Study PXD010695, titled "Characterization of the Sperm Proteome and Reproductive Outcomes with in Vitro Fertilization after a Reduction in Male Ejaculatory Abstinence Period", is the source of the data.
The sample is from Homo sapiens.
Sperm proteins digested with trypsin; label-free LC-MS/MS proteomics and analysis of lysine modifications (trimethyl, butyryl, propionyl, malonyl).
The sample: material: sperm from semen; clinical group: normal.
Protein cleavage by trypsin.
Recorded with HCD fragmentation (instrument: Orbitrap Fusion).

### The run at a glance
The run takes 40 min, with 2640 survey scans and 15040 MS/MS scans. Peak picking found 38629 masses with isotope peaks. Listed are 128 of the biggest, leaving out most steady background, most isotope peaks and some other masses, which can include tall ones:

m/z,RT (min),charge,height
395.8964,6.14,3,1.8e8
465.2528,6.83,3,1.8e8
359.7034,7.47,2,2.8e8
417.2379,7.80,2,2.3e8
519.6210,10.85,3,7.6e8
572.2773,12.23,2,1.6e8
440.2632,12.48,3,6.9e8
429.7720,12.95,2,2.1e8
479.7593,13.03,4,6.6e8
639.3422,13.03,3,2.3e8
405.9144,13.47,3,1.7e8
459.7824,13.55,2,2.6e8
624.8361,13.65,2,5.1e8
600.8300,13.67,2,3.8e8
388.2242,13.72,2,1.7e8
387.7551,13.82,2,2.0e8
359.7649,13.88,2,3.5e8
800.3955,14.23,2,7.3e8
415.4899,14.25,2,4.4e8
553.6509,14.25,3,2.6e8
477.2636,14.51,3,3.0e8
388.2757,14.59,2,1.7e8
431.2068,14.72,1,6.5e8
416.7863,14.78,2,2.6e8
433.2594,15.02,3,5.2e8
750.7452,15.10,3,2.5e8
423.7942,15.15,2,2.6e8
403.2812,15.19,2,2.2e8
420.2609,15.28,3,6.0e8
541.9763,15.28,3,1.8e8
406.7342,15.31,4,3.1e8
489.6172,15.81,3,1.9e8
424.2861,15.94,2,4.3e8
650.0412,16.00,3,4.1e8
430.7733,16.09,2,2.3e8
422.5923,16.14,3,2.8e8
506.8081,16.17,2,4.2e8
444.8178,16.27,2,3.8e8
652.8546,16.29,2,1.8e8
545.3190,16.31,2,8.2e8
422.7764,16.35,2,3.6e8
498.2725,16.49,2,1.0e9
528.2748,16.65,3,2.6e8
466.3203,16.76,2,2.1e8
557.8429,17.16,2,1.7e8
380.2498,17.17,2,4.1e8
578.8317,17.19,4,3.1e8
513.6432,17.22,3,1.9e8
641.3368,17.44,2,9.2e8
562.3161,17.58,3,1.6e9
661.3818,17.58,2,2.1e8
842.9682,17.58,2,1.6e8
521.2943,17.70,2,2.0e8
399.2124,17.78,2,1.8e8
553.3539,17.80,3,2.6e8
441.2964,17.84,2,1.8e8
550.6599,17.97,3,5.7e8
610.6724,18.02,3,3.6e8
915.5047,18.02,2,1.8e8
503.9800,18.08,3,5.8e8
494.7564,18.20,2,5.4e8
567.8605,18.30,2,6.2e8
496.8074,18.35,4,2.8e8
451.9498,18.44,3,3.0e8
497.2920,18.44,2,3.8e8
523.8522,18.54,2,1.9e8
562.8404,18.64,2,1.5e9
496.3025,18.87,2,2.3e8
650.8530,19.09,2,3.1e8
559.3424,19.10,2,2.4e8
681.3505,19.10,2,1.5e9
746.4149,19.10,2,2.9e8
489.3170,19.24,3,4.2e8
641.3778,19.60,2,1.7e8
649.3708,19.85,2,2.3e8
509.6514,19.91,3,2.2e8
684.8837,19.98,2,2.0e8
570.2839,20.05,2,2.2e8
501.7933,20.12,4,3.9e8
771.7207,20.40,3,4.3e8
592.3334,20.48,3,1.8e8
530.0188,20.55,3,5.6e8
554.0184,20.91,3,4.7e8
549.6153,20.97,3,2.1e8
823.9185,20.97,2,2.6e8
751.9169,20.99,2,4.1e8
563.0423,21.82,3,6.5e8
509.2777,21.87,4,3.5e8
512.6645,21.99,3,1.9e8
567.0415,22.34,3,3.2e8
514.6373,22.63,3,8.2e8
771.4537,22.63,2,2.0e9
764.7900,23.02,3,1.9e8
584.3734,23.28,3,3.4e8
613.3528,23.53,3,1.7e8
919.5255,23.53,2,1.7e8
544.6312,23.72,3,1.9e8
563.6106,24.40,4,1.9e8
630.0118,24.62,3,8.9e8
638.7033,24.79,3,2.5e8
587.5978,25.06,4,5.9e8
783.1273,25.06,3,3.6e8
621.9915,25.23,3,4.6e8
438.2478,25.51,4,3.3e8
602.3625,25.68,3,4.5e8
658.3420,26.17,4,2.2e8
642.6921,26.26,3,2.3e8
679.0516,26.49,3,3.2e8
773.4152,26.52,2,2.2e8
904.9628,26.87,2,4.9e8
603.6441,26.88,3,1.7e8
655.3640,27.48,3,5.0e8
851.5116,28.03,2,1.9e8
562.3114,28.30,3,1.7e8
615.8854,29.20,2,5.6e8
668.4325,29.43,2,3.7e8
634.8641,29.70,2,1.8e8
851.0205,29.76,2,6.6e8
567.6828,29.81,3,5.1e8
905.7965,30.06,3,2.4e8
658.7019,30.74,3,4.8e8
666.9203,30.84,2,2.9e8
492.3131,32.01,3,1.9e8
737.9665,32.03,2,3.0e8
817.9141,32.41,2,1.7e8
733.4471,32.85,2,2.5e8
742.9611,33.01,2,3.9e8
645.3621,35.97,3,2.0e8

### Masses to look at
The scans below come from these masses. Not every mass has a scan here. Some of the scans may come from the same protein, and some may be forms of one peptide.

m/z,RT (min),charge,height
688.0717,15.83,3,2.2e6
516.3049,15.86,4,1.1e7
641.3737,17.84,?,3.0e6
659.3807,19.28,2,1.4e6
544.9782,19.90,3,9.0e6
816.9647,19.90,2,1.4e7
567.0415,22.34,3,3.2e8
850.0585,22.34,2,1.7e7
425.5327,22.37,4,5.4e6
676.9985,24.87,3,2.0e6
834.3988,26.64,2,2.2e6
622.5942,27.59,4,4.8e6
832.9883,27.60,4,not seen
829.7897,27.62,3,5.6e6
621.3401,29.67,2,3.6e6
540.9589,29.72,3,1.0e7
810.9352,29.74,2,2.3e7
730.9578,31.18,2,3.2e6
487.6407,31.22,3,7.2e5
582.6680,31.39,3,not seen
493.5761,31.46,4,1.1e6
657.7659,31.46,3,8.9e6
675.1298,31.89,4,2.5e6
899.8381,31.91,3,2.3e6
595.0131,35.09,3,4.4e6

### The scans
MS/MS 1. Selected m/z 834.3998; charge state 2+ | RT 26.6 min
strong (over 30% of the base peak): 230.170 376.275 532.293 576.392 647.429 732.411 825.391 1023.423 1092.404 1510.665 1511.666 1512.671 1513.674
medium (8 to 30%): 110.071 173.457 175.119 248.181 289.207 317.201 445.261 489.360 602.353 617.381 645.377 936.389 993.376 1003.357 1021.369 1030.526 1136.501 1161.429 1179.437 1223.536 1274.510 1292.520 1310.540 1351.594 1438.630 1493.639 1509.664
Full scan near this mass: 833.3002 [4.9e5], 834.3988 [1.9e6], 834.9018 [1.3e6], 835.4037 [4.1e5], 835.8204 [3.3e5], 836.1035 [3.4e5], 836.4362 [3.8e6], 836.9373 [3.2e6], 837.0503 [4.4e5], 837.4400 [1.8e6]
Match: none found

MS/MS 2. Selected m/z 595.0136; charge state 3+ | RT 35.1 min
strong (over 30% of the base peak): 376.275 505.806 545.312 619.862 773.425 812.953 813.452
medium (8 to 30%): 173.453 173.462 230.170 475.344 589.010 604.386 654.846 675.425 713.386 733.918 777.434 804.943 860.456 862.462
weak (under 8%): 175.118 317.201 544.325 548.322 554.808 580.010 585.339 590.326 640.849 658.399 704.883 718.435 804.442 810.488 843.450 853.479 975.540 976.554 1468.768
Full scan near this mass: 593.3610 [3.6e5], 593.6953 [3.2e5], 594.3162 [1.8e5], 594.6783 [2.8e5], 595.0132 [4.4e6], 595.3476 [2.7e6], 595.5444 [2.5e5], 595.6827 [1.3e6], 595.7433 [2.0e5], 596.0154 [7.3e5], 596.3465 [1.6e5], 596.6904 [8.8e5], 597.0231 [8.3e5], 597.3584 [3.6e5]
Match: no reliable match

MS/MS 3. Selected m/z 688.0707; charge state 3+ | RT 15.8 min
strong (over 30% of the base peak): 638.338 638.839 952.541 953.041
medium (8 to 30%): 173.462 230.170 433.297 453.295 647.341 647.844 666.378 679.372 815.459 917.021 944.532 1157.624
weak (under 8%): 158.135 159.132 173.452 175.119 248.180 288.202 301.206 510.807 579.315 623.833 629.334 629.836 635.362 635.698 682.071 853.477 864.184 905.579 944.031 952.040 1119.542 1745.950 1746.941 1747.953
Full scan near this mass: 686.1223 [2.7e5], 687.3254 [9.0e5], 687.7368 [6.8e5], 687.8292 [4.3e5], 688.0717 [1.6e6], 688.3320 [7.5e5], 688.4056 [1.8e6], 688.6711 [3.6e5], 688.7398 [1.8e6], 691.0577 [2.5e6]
Match: [TMT6plex]-YK[TMT6plex]YEDK[TMT6plex]DGK[TMT6plex] (prob. 0.90)
Ions assigned:
  230.17 cleaved tag
  433.30 y2+
  453.30 y4++
  510.81 y5++
  579.32 b5++
  682.07 p-H2O+++
  815.46 b7++
  905.58 y4+
  1157.62 b5+

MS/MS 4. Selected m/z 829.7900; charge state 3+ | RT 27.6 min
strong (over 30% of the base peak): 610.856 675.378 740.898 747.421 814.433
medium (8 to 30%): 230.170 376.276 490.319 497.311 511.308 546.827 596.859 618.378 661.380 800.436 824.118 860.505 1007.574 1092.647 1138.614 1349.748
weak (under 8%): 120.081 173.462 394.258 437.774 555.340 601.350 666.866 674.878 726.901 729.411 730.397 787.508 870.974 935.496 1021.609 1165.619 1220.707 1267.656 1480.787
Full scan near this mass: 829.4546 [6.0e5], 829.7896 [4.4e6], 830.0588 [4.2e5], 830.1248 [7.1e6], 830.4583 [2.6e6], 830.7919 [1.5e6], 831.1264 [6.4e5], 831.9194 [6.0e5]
Match: [TMT6plex]-K[TMT6plex]AESFAQEMFIEQNK[TMT6plex] (prob. 0.99)
Ions assigned:
  120.08 Imm-F
  230.17 cleaved tag
  376.28 y1+
  394.26 b3++
  437.77 b4++
  490.32 y2+
  511.31 b5++
  546.83 b6++
  601.35 y3-NH3+
  610.86 b7++
  618.38 y3+
  666.87 b8-NH3++
  675.38 b8++
  729.41 y4-H2O+
  730.40 y4-NH3+
  740.90 b9++
  747.42 y4+
  787.51 b3+
  814.43 b10++
  824.12 p-NH3+++
  860.51 y5+
  870.97 b11++
  935.50 b12++
  1007.57 y6+
  1021.61 b5+
  1092.65 b6+
  1138.61 y7+
  1220.71 b7+
  1267.66 y8+
  1349.75 b8+
  1480.79 b9+

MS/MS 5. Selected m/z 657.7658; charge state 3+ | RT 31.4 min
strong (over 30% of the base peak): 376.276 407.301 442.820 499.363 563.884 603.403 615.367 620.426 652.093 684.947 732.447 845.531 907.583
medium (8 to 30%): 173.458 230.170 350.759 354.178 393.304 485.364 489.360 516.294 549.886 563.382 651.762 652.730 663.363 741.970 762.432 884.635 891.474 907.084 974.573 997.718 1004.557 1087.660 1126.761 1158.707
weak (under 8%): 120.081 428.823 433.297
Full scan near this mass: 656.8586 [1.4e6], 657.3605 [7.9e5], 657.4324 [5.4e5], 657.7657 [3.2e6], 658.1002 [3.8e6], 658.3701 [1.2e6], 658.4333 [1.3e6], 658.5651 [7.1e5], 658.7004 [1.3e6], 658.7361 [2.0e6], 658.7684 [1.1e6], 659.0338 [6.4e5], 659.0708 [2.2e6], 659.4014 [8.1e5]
Match: [TMT6plex]-K[TMT6plex]ILAIELENLK[TMT6plex] (prob. 0.99)
Ions assigned:
  230.17 cleaved tag
  350.76 b2++
  376.28 y1+
  407.30 b3++
  442.82 b4++
  489.36 y2+
  499.36 b5++
  563.88 b6++
  603.40 y3+
  620.43 b7++
  651.76 p-H2O+++
  652.09 p-NH3+++
  684.95 b8++
  732.45 y4+
  741.97 b9++
  845.53 y5+
  884.64 b4+
  974.57 y6+
  997.72 b5+
  1087.66 y7+
  1126.76 b6+

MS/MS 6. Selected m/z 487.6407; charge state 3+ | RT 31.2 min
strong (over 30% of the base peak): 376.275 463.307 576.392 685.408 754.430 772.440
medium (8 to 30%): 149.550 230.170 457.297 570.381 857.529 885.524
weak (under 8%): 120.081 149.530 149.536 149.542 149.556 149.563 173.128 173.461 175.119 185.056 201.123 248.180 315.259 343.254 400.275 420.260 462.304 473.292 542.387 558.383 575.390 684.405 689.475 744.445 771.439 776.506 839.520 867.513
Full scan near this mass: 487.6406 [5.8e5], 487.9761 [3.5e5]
Match: [TMT6plex]-IGGIN[Deamidated]SLLSK[TMT6plex] (prob. 0.99)
Ions assigned:
  173.13 int. SL-CO
  201.12 int. SL
  230.17 cleaved tag
  315.26 a1+
  343.25 b1+
  376.28 y1+
  400.28 b2+
  457.30 b3+
  463.31 y2+
  542.39 a4+
  558.38 y3-H2O+
  570.38 b4+
  576.39 y3+
  685.41 b5+
  689.48 y4+
  744.45 a6+
  754.43 b6-H2O+
  772.44 b6+
  776.51 y5+
  857.53 a7+
  867.51 b7-H2O+
  885.52 b7+

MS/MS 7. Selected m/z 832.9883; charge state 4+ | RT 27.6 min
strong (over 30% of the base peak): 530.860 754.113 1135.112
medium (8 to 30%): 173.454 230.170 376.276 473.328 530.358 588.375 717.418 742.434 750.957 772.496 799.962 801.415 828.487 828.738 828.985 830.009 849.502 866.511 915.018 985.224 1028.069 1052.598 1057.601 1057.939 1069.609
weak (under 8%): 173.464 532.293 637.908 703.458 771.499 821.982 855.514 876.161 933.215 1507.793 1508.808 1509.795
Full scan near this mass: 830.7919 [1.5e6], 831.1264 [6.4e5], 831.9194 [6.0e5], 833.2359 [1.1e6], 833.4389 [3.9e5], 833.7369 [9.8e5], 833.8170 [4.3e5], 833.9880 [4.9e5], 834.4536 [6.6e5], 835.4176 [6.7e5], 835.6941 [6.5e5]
Match: [TMT6plex]-SNTPILVDGK[TMT6plex]DVMPEVN[Deamidated]K[TMT6plex]VLDK[TMT6plex] (prob. 0.99)
Ions assigned:
  230.17 cleaved tag
  376.28 y1+
  530.86 y5++
  532.29 b3+
  588.38 y6++
  637.91 y7++
  703.46 y4+
  742.43 b5+
  750.96 y9++
  754.11 y14+++
  799.96 b11++
  828.49 p-H2O++++
  828.74 p-H2O++++ M+1
  828.99 p-H2O++++ M+2
  849.50 b12++
  855.51 b6+
  876.16 b18+++
  915.02 b13++
  933.22 y19+++
  985.22 b21+++
  1028.07 b15++
  1069.61 b8+
  1135.11 b17++

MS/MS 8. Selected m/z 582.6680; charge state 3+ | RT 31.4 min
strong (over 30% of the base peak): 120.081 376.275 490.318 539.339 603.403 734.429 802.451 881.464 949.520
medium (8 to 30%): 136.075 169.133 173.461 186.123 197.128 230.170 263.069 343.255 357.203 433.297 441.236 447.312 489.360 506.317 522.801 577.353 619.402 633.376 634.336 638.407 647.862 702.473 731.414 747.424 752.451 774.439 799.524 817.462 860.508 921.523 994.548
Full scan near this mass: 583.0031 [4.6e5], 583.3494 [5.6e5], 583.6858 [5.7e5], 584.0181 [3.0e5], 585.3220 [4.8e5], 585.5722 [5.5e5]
Match: [TMT6plex]-IYLDM[Oxidation]LNVYK[TMT6plex] (prob. 0.99)
Ions assigned:
  136.08 Imm-Y
  230.17 cleaved tag
  263.07 int. DM[Oxidation]
  343.26 b1+
  376.28 y1+
  506.32 b2+
  539.34 y2+
  619.40 b3+
  638.41 y3+
  734.43 b4+
  752.45 y4+
  817.46 b5-CH4SO+
  881.46 b5+
  994.55 b6+
Probable second peptide in the scan: [TMT6plex]-GTLTEAFPVLGGK[TMT6plex], charge 3, m/z 583.35; its peaks: y2+ 433.30, y3+ 490.32, y4+ 603.40, y5+ 702.47, b5+ 731.41, y6+ 799.52, b6+ 802.45, b7+ 949.52

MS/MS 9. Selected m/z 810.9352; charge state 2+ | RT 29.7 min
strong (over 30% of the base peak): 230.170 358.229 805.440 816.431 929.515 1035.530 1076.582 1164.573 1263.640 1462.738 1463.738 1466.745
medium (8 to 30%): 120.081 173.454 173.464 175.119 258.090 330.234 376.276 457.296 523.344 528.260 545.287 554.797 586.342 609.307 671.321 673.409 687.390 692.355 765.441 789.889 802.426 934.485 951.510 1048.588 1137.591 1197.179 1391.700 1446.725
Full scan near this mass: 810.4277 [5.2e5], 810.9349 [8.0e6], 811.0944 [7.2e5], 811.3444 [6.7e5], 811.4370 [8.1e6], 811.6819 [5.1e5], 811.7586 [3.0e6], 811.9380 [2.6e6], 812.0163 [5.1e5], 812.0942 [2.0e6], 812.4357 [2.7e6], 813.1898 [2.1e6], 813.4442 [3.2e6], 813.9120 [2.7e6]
Match: [TMT6plex]-QVETELFPC[Carbamidomethyl]LR (prob. 0.99)
Ions assigned:
  120.08 Imm-F
  175.12 y1+
  230.17 cleaved tag
  258.09 int. PC[Carbamidomethyl]
  330.23 a1+
  358.23 b1+
  457.30 b2+
  528.26 y4-NH3+
  545.29 y4+
  586.34 b3+
  687.39 b4+
  692.36 y5+
  802.43 p-NH3++
  805.44 y6+
  816.43 b5+
  929.52 b6+
  934.49 y7+
  1035.53 y8+
  1048.59 a7+
  1076.58 b7+
  1164.57 y9+
  1263.64 y10+

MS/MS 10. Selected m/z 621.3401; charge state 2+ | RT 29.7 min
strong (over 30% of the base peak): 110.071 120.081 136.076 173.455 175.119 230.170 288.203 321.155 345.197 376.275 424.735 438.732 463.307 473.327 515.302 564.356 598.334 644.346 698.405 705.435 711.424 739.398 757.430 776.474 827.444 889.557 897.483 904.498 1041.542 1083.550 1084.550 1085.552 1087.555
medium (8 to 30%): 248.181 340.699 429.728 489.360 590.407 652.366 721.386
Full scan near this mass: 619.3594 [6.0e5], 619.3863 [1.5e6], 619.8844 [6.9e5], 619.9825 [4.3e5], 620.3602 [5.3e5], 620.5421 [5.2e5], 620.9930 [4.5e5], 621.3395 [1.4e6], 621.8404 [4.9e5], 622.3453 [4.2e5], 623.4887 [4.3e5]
Match: [TMT6plex]-DVAELFYR (prob. 0.99)
Ions assigned:
  120.08 Imm-F
  136.08 Imm-Y
  175.12 y1+
  230.17 cleaved tag
  321.16 y2-NH3+
  345.20 b1+
  515.30 b3+
  598.33 y4+
  644.35 b4+
  757.43 b5+
  897.48 y7+
  904.50 b6+

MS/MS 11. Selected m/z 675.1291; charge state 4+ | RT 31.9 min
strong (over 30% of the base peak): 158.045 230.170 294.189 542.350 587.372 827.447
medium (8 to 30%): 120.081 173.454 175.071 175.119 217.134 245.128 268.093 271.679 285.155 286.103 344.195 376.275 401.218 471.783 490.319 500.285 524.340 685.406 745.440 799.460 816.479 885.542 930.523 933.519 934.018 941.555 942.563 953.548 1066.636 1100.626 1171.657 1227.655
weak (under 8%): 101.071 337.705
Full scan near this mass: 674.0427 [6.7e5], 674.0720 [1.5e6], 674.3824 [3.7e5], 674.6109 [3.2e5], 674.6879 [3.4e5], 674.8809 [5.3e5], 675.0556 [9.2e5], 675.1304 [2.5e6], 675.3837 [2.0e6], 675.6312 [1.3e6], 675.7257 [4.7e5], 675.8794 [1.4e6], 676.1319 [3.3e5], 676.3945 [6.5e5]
Match: [TMT6plex]-GQPSK[Succinyl]PFVGVLSAGINAASPNK[TMT6plex] (prob. 0.90)
Ions assigned:
  101.07 Imm-Q
  120.08 Imm-F
  217.13 int. PF-CO
  230.17 cleaved tag
  245.13 int. PF
  285.16 int. GIN
  294.19 y3++
  337.71 y4++
  344.20 int. PFV
  376.28 y1+
  401.22 int. PFVG
  490.32 y2+
  500.29 int. PFVGV
  587.37 y3+
  745.44 y5+
  816.48 y6+
  827.45 b5+
  930.52 y7+
  1100.63 y9+
  1171.66 y10+
  1227.66 b9+

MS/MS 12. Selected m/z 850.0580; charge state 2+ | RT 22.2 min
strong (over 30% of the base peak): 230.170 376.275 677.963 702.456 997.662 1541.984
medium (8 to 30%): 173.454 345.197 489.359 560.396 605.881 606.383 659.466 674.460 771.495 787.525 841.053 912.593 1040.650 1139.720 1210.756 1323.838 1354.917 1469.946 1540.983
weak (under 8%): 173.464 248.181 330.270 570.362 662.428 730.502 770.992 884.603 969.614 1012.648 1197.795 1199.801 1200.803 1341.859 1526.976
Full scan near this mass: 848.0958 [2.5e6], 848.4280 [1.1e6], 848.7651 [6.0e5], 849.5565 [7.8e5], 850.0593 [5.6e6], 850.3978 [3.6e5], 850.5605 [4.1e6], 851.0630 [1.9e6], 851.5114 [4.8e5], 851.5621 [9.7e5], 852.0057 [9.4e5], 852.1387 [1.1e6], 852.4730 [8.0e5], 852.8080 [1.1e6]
Match: [TMT6plex]-DK[TMT6plex]PLGAVALK[TMT6plex] (prob. 0.99)
Ions assigned:
  230.17 cleaved tag
  345.20 b1+
  376.28 y1+
  489.36 y2+
  560.40 y3+
  570.36 b7++
  605.88 b8++
  606.38 b8++ M+1
  659.47 y4+
  662.43 b9++
  674.46 a2+
  677.96 y9++
  702.46 b2+
  730.50 y5+
  787.53 y6+
  841.05 p-H2O++
  884.60 a4+
  912.59 b4+
  969.61 b5+
  997.66 y8+
  1040.65 b6+
  1139.72 b7+
  1210.76 b8+
  1323.84 b9+
  1354.92 y9+

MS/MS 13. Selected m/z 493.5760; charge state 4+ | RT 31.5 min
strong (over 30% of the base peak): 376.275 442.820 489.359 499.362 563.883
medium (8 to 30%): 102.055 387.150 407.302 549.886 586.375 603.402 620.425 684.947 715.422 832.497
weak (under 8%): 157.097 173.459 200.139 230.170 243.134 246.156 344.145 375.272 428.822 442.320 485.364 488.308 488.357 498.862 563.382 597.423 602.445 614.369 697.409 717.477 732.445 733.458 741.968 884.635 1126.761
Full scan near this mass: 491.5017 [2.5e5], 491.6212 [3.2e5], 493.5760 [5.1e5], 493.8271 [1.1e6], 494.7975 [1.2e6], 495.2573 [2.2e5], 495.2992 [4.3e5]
The same neutral mass as scan 5, at another charge and at about the same time. Recurring here: scan 5's b6++, b7++, b8++, b9++, y1+, y2+, y3+ and y4+.
Match: [TMT6plex]-K[TMT6plex]ILAIELENLK[TMT6plex] (prob. 0.99)
Ions assigned:
  102.06 Imm-E
  230.17 cleaved tag
  243.13 int. IE
  376.28 y1+
  407.30 b3++
  442.82 b4++
  489.36 y2+
  499.36 b5++
  563.88 b6++
  586.38 y3-NH3+
  603.40 y3+
  620.43 b7++
  684.95 b8++
  715.42 y4-NH3+
  732.45 y4+
  733.46 b9-NH3++
  741.97 b9++
  884.64 b4+
  1126.76 b6+

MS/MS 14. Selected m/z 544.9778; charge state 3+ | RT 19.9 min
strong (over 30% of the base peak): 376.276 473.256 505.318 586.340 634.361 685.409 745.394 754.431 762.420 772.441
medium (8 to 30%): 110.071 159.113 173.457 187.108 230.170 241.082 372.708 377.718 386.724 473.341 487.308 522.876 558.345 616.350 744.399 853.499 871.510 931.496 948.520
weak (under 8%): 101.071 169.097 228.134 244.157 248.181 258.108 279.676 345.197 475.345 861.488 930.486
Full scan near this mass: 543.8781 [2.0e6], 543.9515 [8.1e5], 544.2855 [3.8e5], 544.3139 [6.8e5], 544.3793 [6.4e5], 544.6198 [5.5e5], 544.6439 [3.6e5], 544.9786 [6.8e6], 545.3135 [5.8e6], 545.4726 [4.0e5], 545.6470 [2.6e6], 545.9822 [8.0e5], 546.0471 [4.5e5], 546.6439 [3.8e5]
Match: [TMT6plex]-DQIVSVQEEK[TMT6plex] (prob. 0.99)
Ions assigned:
  101.07 Imm-Q
  159.11 int. VS-CO
  169.10 int. VS-H2O
  187.11 int. VS
  228.13 int. VQ
  230.17 cleaved tag
  244.16 y2-H2O++
  258.11 int. QE
  345.20 b1+
  372.71 y4-H2O++
  376.28 y1+
  473.26 b2+
  487.31 y2-H2O+
  505.32 y2+
  558.35 a3+
  586.34 b3+
  616.35 y3-H2O+
  634.36 y3+
  685.41 b4+
  745.39 y4-NH3+
  754.43 b5-H2O+
  762.42 y4+
  772.44 b5+
  853.50 b6-H2O+
  861.49 y5+
  871.51 b6+
  931.50 y6-NH3+
  948.52 y6+

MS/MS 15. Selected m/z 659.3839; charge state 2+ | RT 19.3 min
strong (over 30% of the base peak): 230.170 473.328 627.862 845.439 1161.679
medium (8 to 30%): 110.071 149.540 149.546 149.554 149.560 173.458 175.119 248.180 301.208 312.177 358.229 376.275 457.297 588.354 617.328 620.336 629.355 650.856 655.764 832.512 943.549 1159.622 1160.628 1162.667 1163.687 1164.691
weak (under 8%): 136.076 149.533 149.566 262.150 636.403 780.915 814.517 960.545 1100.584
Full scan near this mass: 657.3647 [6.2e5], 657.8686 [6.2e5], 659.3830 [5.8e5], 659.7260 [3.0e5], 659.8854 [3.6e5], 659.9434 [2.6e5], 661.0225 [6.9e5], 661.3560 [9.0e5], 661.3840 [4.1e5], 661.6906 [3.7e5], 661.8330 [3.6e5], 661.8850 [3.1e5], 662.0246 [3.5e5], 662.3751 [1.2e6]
Match: [TMT6plex]-QVC[Carbamidomethyl]IDPK[TMT6plex] (prob. 0.99)
Ions assigned:
  230.17 cleaved tag
  358.23 b1+
  376.28 y1+
  457.30 b2+
  473.33 y2+
  588.35 y3+
  617.33 b3+
  845.44 b5+
  960.55 y6+

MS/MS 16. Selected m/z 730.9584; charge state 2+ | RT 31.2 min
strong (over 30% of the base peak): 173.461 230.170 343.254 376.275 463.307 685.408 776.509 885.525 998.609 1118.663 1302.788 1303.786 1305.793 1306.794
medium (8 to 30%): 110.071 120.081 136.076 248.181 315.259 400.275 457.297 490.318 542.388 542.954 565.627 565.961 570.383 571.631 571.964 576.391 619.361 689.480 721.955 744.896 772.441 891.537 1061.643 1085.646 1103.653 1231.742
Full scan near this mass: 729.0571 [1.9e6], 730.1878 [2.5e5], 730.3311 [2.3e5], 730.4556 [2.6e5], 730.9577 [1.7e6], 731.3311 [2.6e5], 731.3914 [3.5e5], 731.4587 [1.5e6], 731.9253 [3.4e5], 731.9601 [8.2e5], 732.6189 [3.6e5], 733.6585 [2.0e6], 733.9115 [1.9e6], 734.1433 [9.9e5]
The same neutral mass as scan 6, in a different charge state and at about the same time. The peaks in common include scan 6's b5+, b6+, b7+, y1+, y2+, y3+, y4+ and y5+.
Match: [TMT6plex]-IGGIN[Deamidated]SLLSK[TMT6plex] (prob. 0.99)
Ions assigned:
  230.17 cleaved tag
  315.26 a1+
  343.25 b1+
  376.28 y1+
  400.28 b2+
  457.30 b3+
  463.31 y2+
  542.39 a4+
  570.38 b4+
  576.39 y3+
  685.41 b5+
  689.48 y4+
  721.96 p-H2O++
  772.44 b6+
  776.51 y5+
  885.53 b7+
  891.54 y6+
  998.61 b8+
  1061.64 y8+
  1085.65 b9+
  1118.66 y9+

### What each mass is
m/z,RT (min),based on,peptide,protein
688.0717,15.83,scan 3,[TMT6plex]-YK[TMT6plex]YEDK[TMT6plex]DGK[TMT6plex],AKR7A2 (or a close relative)
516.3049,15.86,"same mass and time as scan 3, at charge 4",[TMT6plex]-YK[TMT6plex]YEDK[TMT6plex]DGK[TMT6plex],AKR7A2 (or a close relative)
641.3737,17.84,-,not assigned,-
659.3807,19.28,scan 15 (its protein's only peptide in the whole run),[TMT6plex]-QVC[Carbamidomethyl]IDPK[TMT6plex],CXCL12 (rests on one peptide)
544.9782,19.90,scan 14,[TMT6plex]-DQIVSVQEEK[TMT6plex],SHTN1
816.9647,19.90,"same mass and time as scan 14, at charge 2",[TMT6plex]-DQIVSVQEEK[TMT6plex],SHTN1
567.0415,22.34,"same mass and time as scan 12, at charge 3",[TMT6plex]-DK[TMT6plex]PLGAVALK[TMT6plex],malE
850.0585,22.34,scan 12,[TMT6plex]-DK[TMT6plex]PLGAVALK[TMT6plex],malE
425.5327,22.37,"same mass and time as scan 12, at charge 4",[TMT6plex]-DK[TMT6plex]PLGAVALK[TMT6plex],malE
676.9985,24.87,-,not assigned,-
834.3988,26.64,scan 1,not assigned,-
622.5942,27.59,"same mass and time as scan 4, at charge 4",[TMT6plex]-K[TMT6plex]AESFAQEMFIEQNK[TMT6plex],SHTN1
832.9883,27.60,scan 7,[TMT6plex]-SNTPILVDGK[TMT6plex]DVMPEVN[Deamidated]K[TMT6plex]VLDK[TMT6plex],GPI
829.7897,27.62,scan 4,[TMT6plex]-K[TMT6plex]AESFAQEMFIEQNK[TMT6plex],SHTN1
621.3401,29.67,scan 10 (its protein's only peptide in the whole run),[TMT6plex]-DVAELFYR,AP4M1 (rests on one peptide)
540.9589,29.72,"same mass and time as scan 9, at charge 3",[TMT6plex]-QVETELFPC[Carbamidomethyl]LR,AKR7A2 (or a close relative)
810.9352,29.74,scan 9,[TMT6plex]-QVETELFPC[Carbamidomethyl]LR,AKR7A2 (or a close relative)
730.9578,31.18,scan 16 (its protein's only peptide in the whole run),[TMT6plex]-IGGIN[Deamidated]SLLSK[TMT6plex],CFAP70 (rests on one peptide)
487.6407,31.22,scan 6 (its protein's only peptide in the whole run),[TMT6plex]-IGGIN[Deamidated]SLLSK[TMT6plex],CFAP70 (rests on one peptide)
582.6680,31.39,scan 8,[TMT6plex]-IYLDM[Oxidation]LNVYK[TMT6plex],XPO1
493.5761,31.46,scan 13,[TMT6plex]-K[TMT6plex]ILAIELENLK[TMT6plex],SHTN1
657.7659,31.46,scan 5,[TMT6plex]-K[TMT6plex]ILAIELENLK[TMT6plex],SHTN1
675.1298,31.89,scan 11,[TMT6plex]-GQPSK[Succinyl]PFVGVLSAGINAASPNK[TMT6plex],malE
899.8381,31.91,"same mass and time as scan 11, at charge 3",[TMT6plex]-GQPSK[Succinyl]PFVGVLSAGINAASPNK[TMT6plex],malE
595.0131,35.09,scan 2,not assigned,-

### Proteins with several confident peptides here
- Scans 3 and 9: 2 peptides of Aflatoxin B1 aldehyde reductase member 2 (AKR7A2, O43488). These scans cover residues 206-216 and 237-245 of its 359 residues. Each could also come from a close relative.
- Scans 4, 5, 13 and 14: 3 peptides of Shootin-1 (SHTN1, A0MZ66). These scans cover residues 149-169 and 230-244 of its 631 residues.
- Scans 11 and 12: 2 peptides of Maltose/maltodextrin-binding periplasmic protein (malE, P0AEX9, Escherichia coli). These scans cover residues 278-299 and 322-331 of its 396 residues.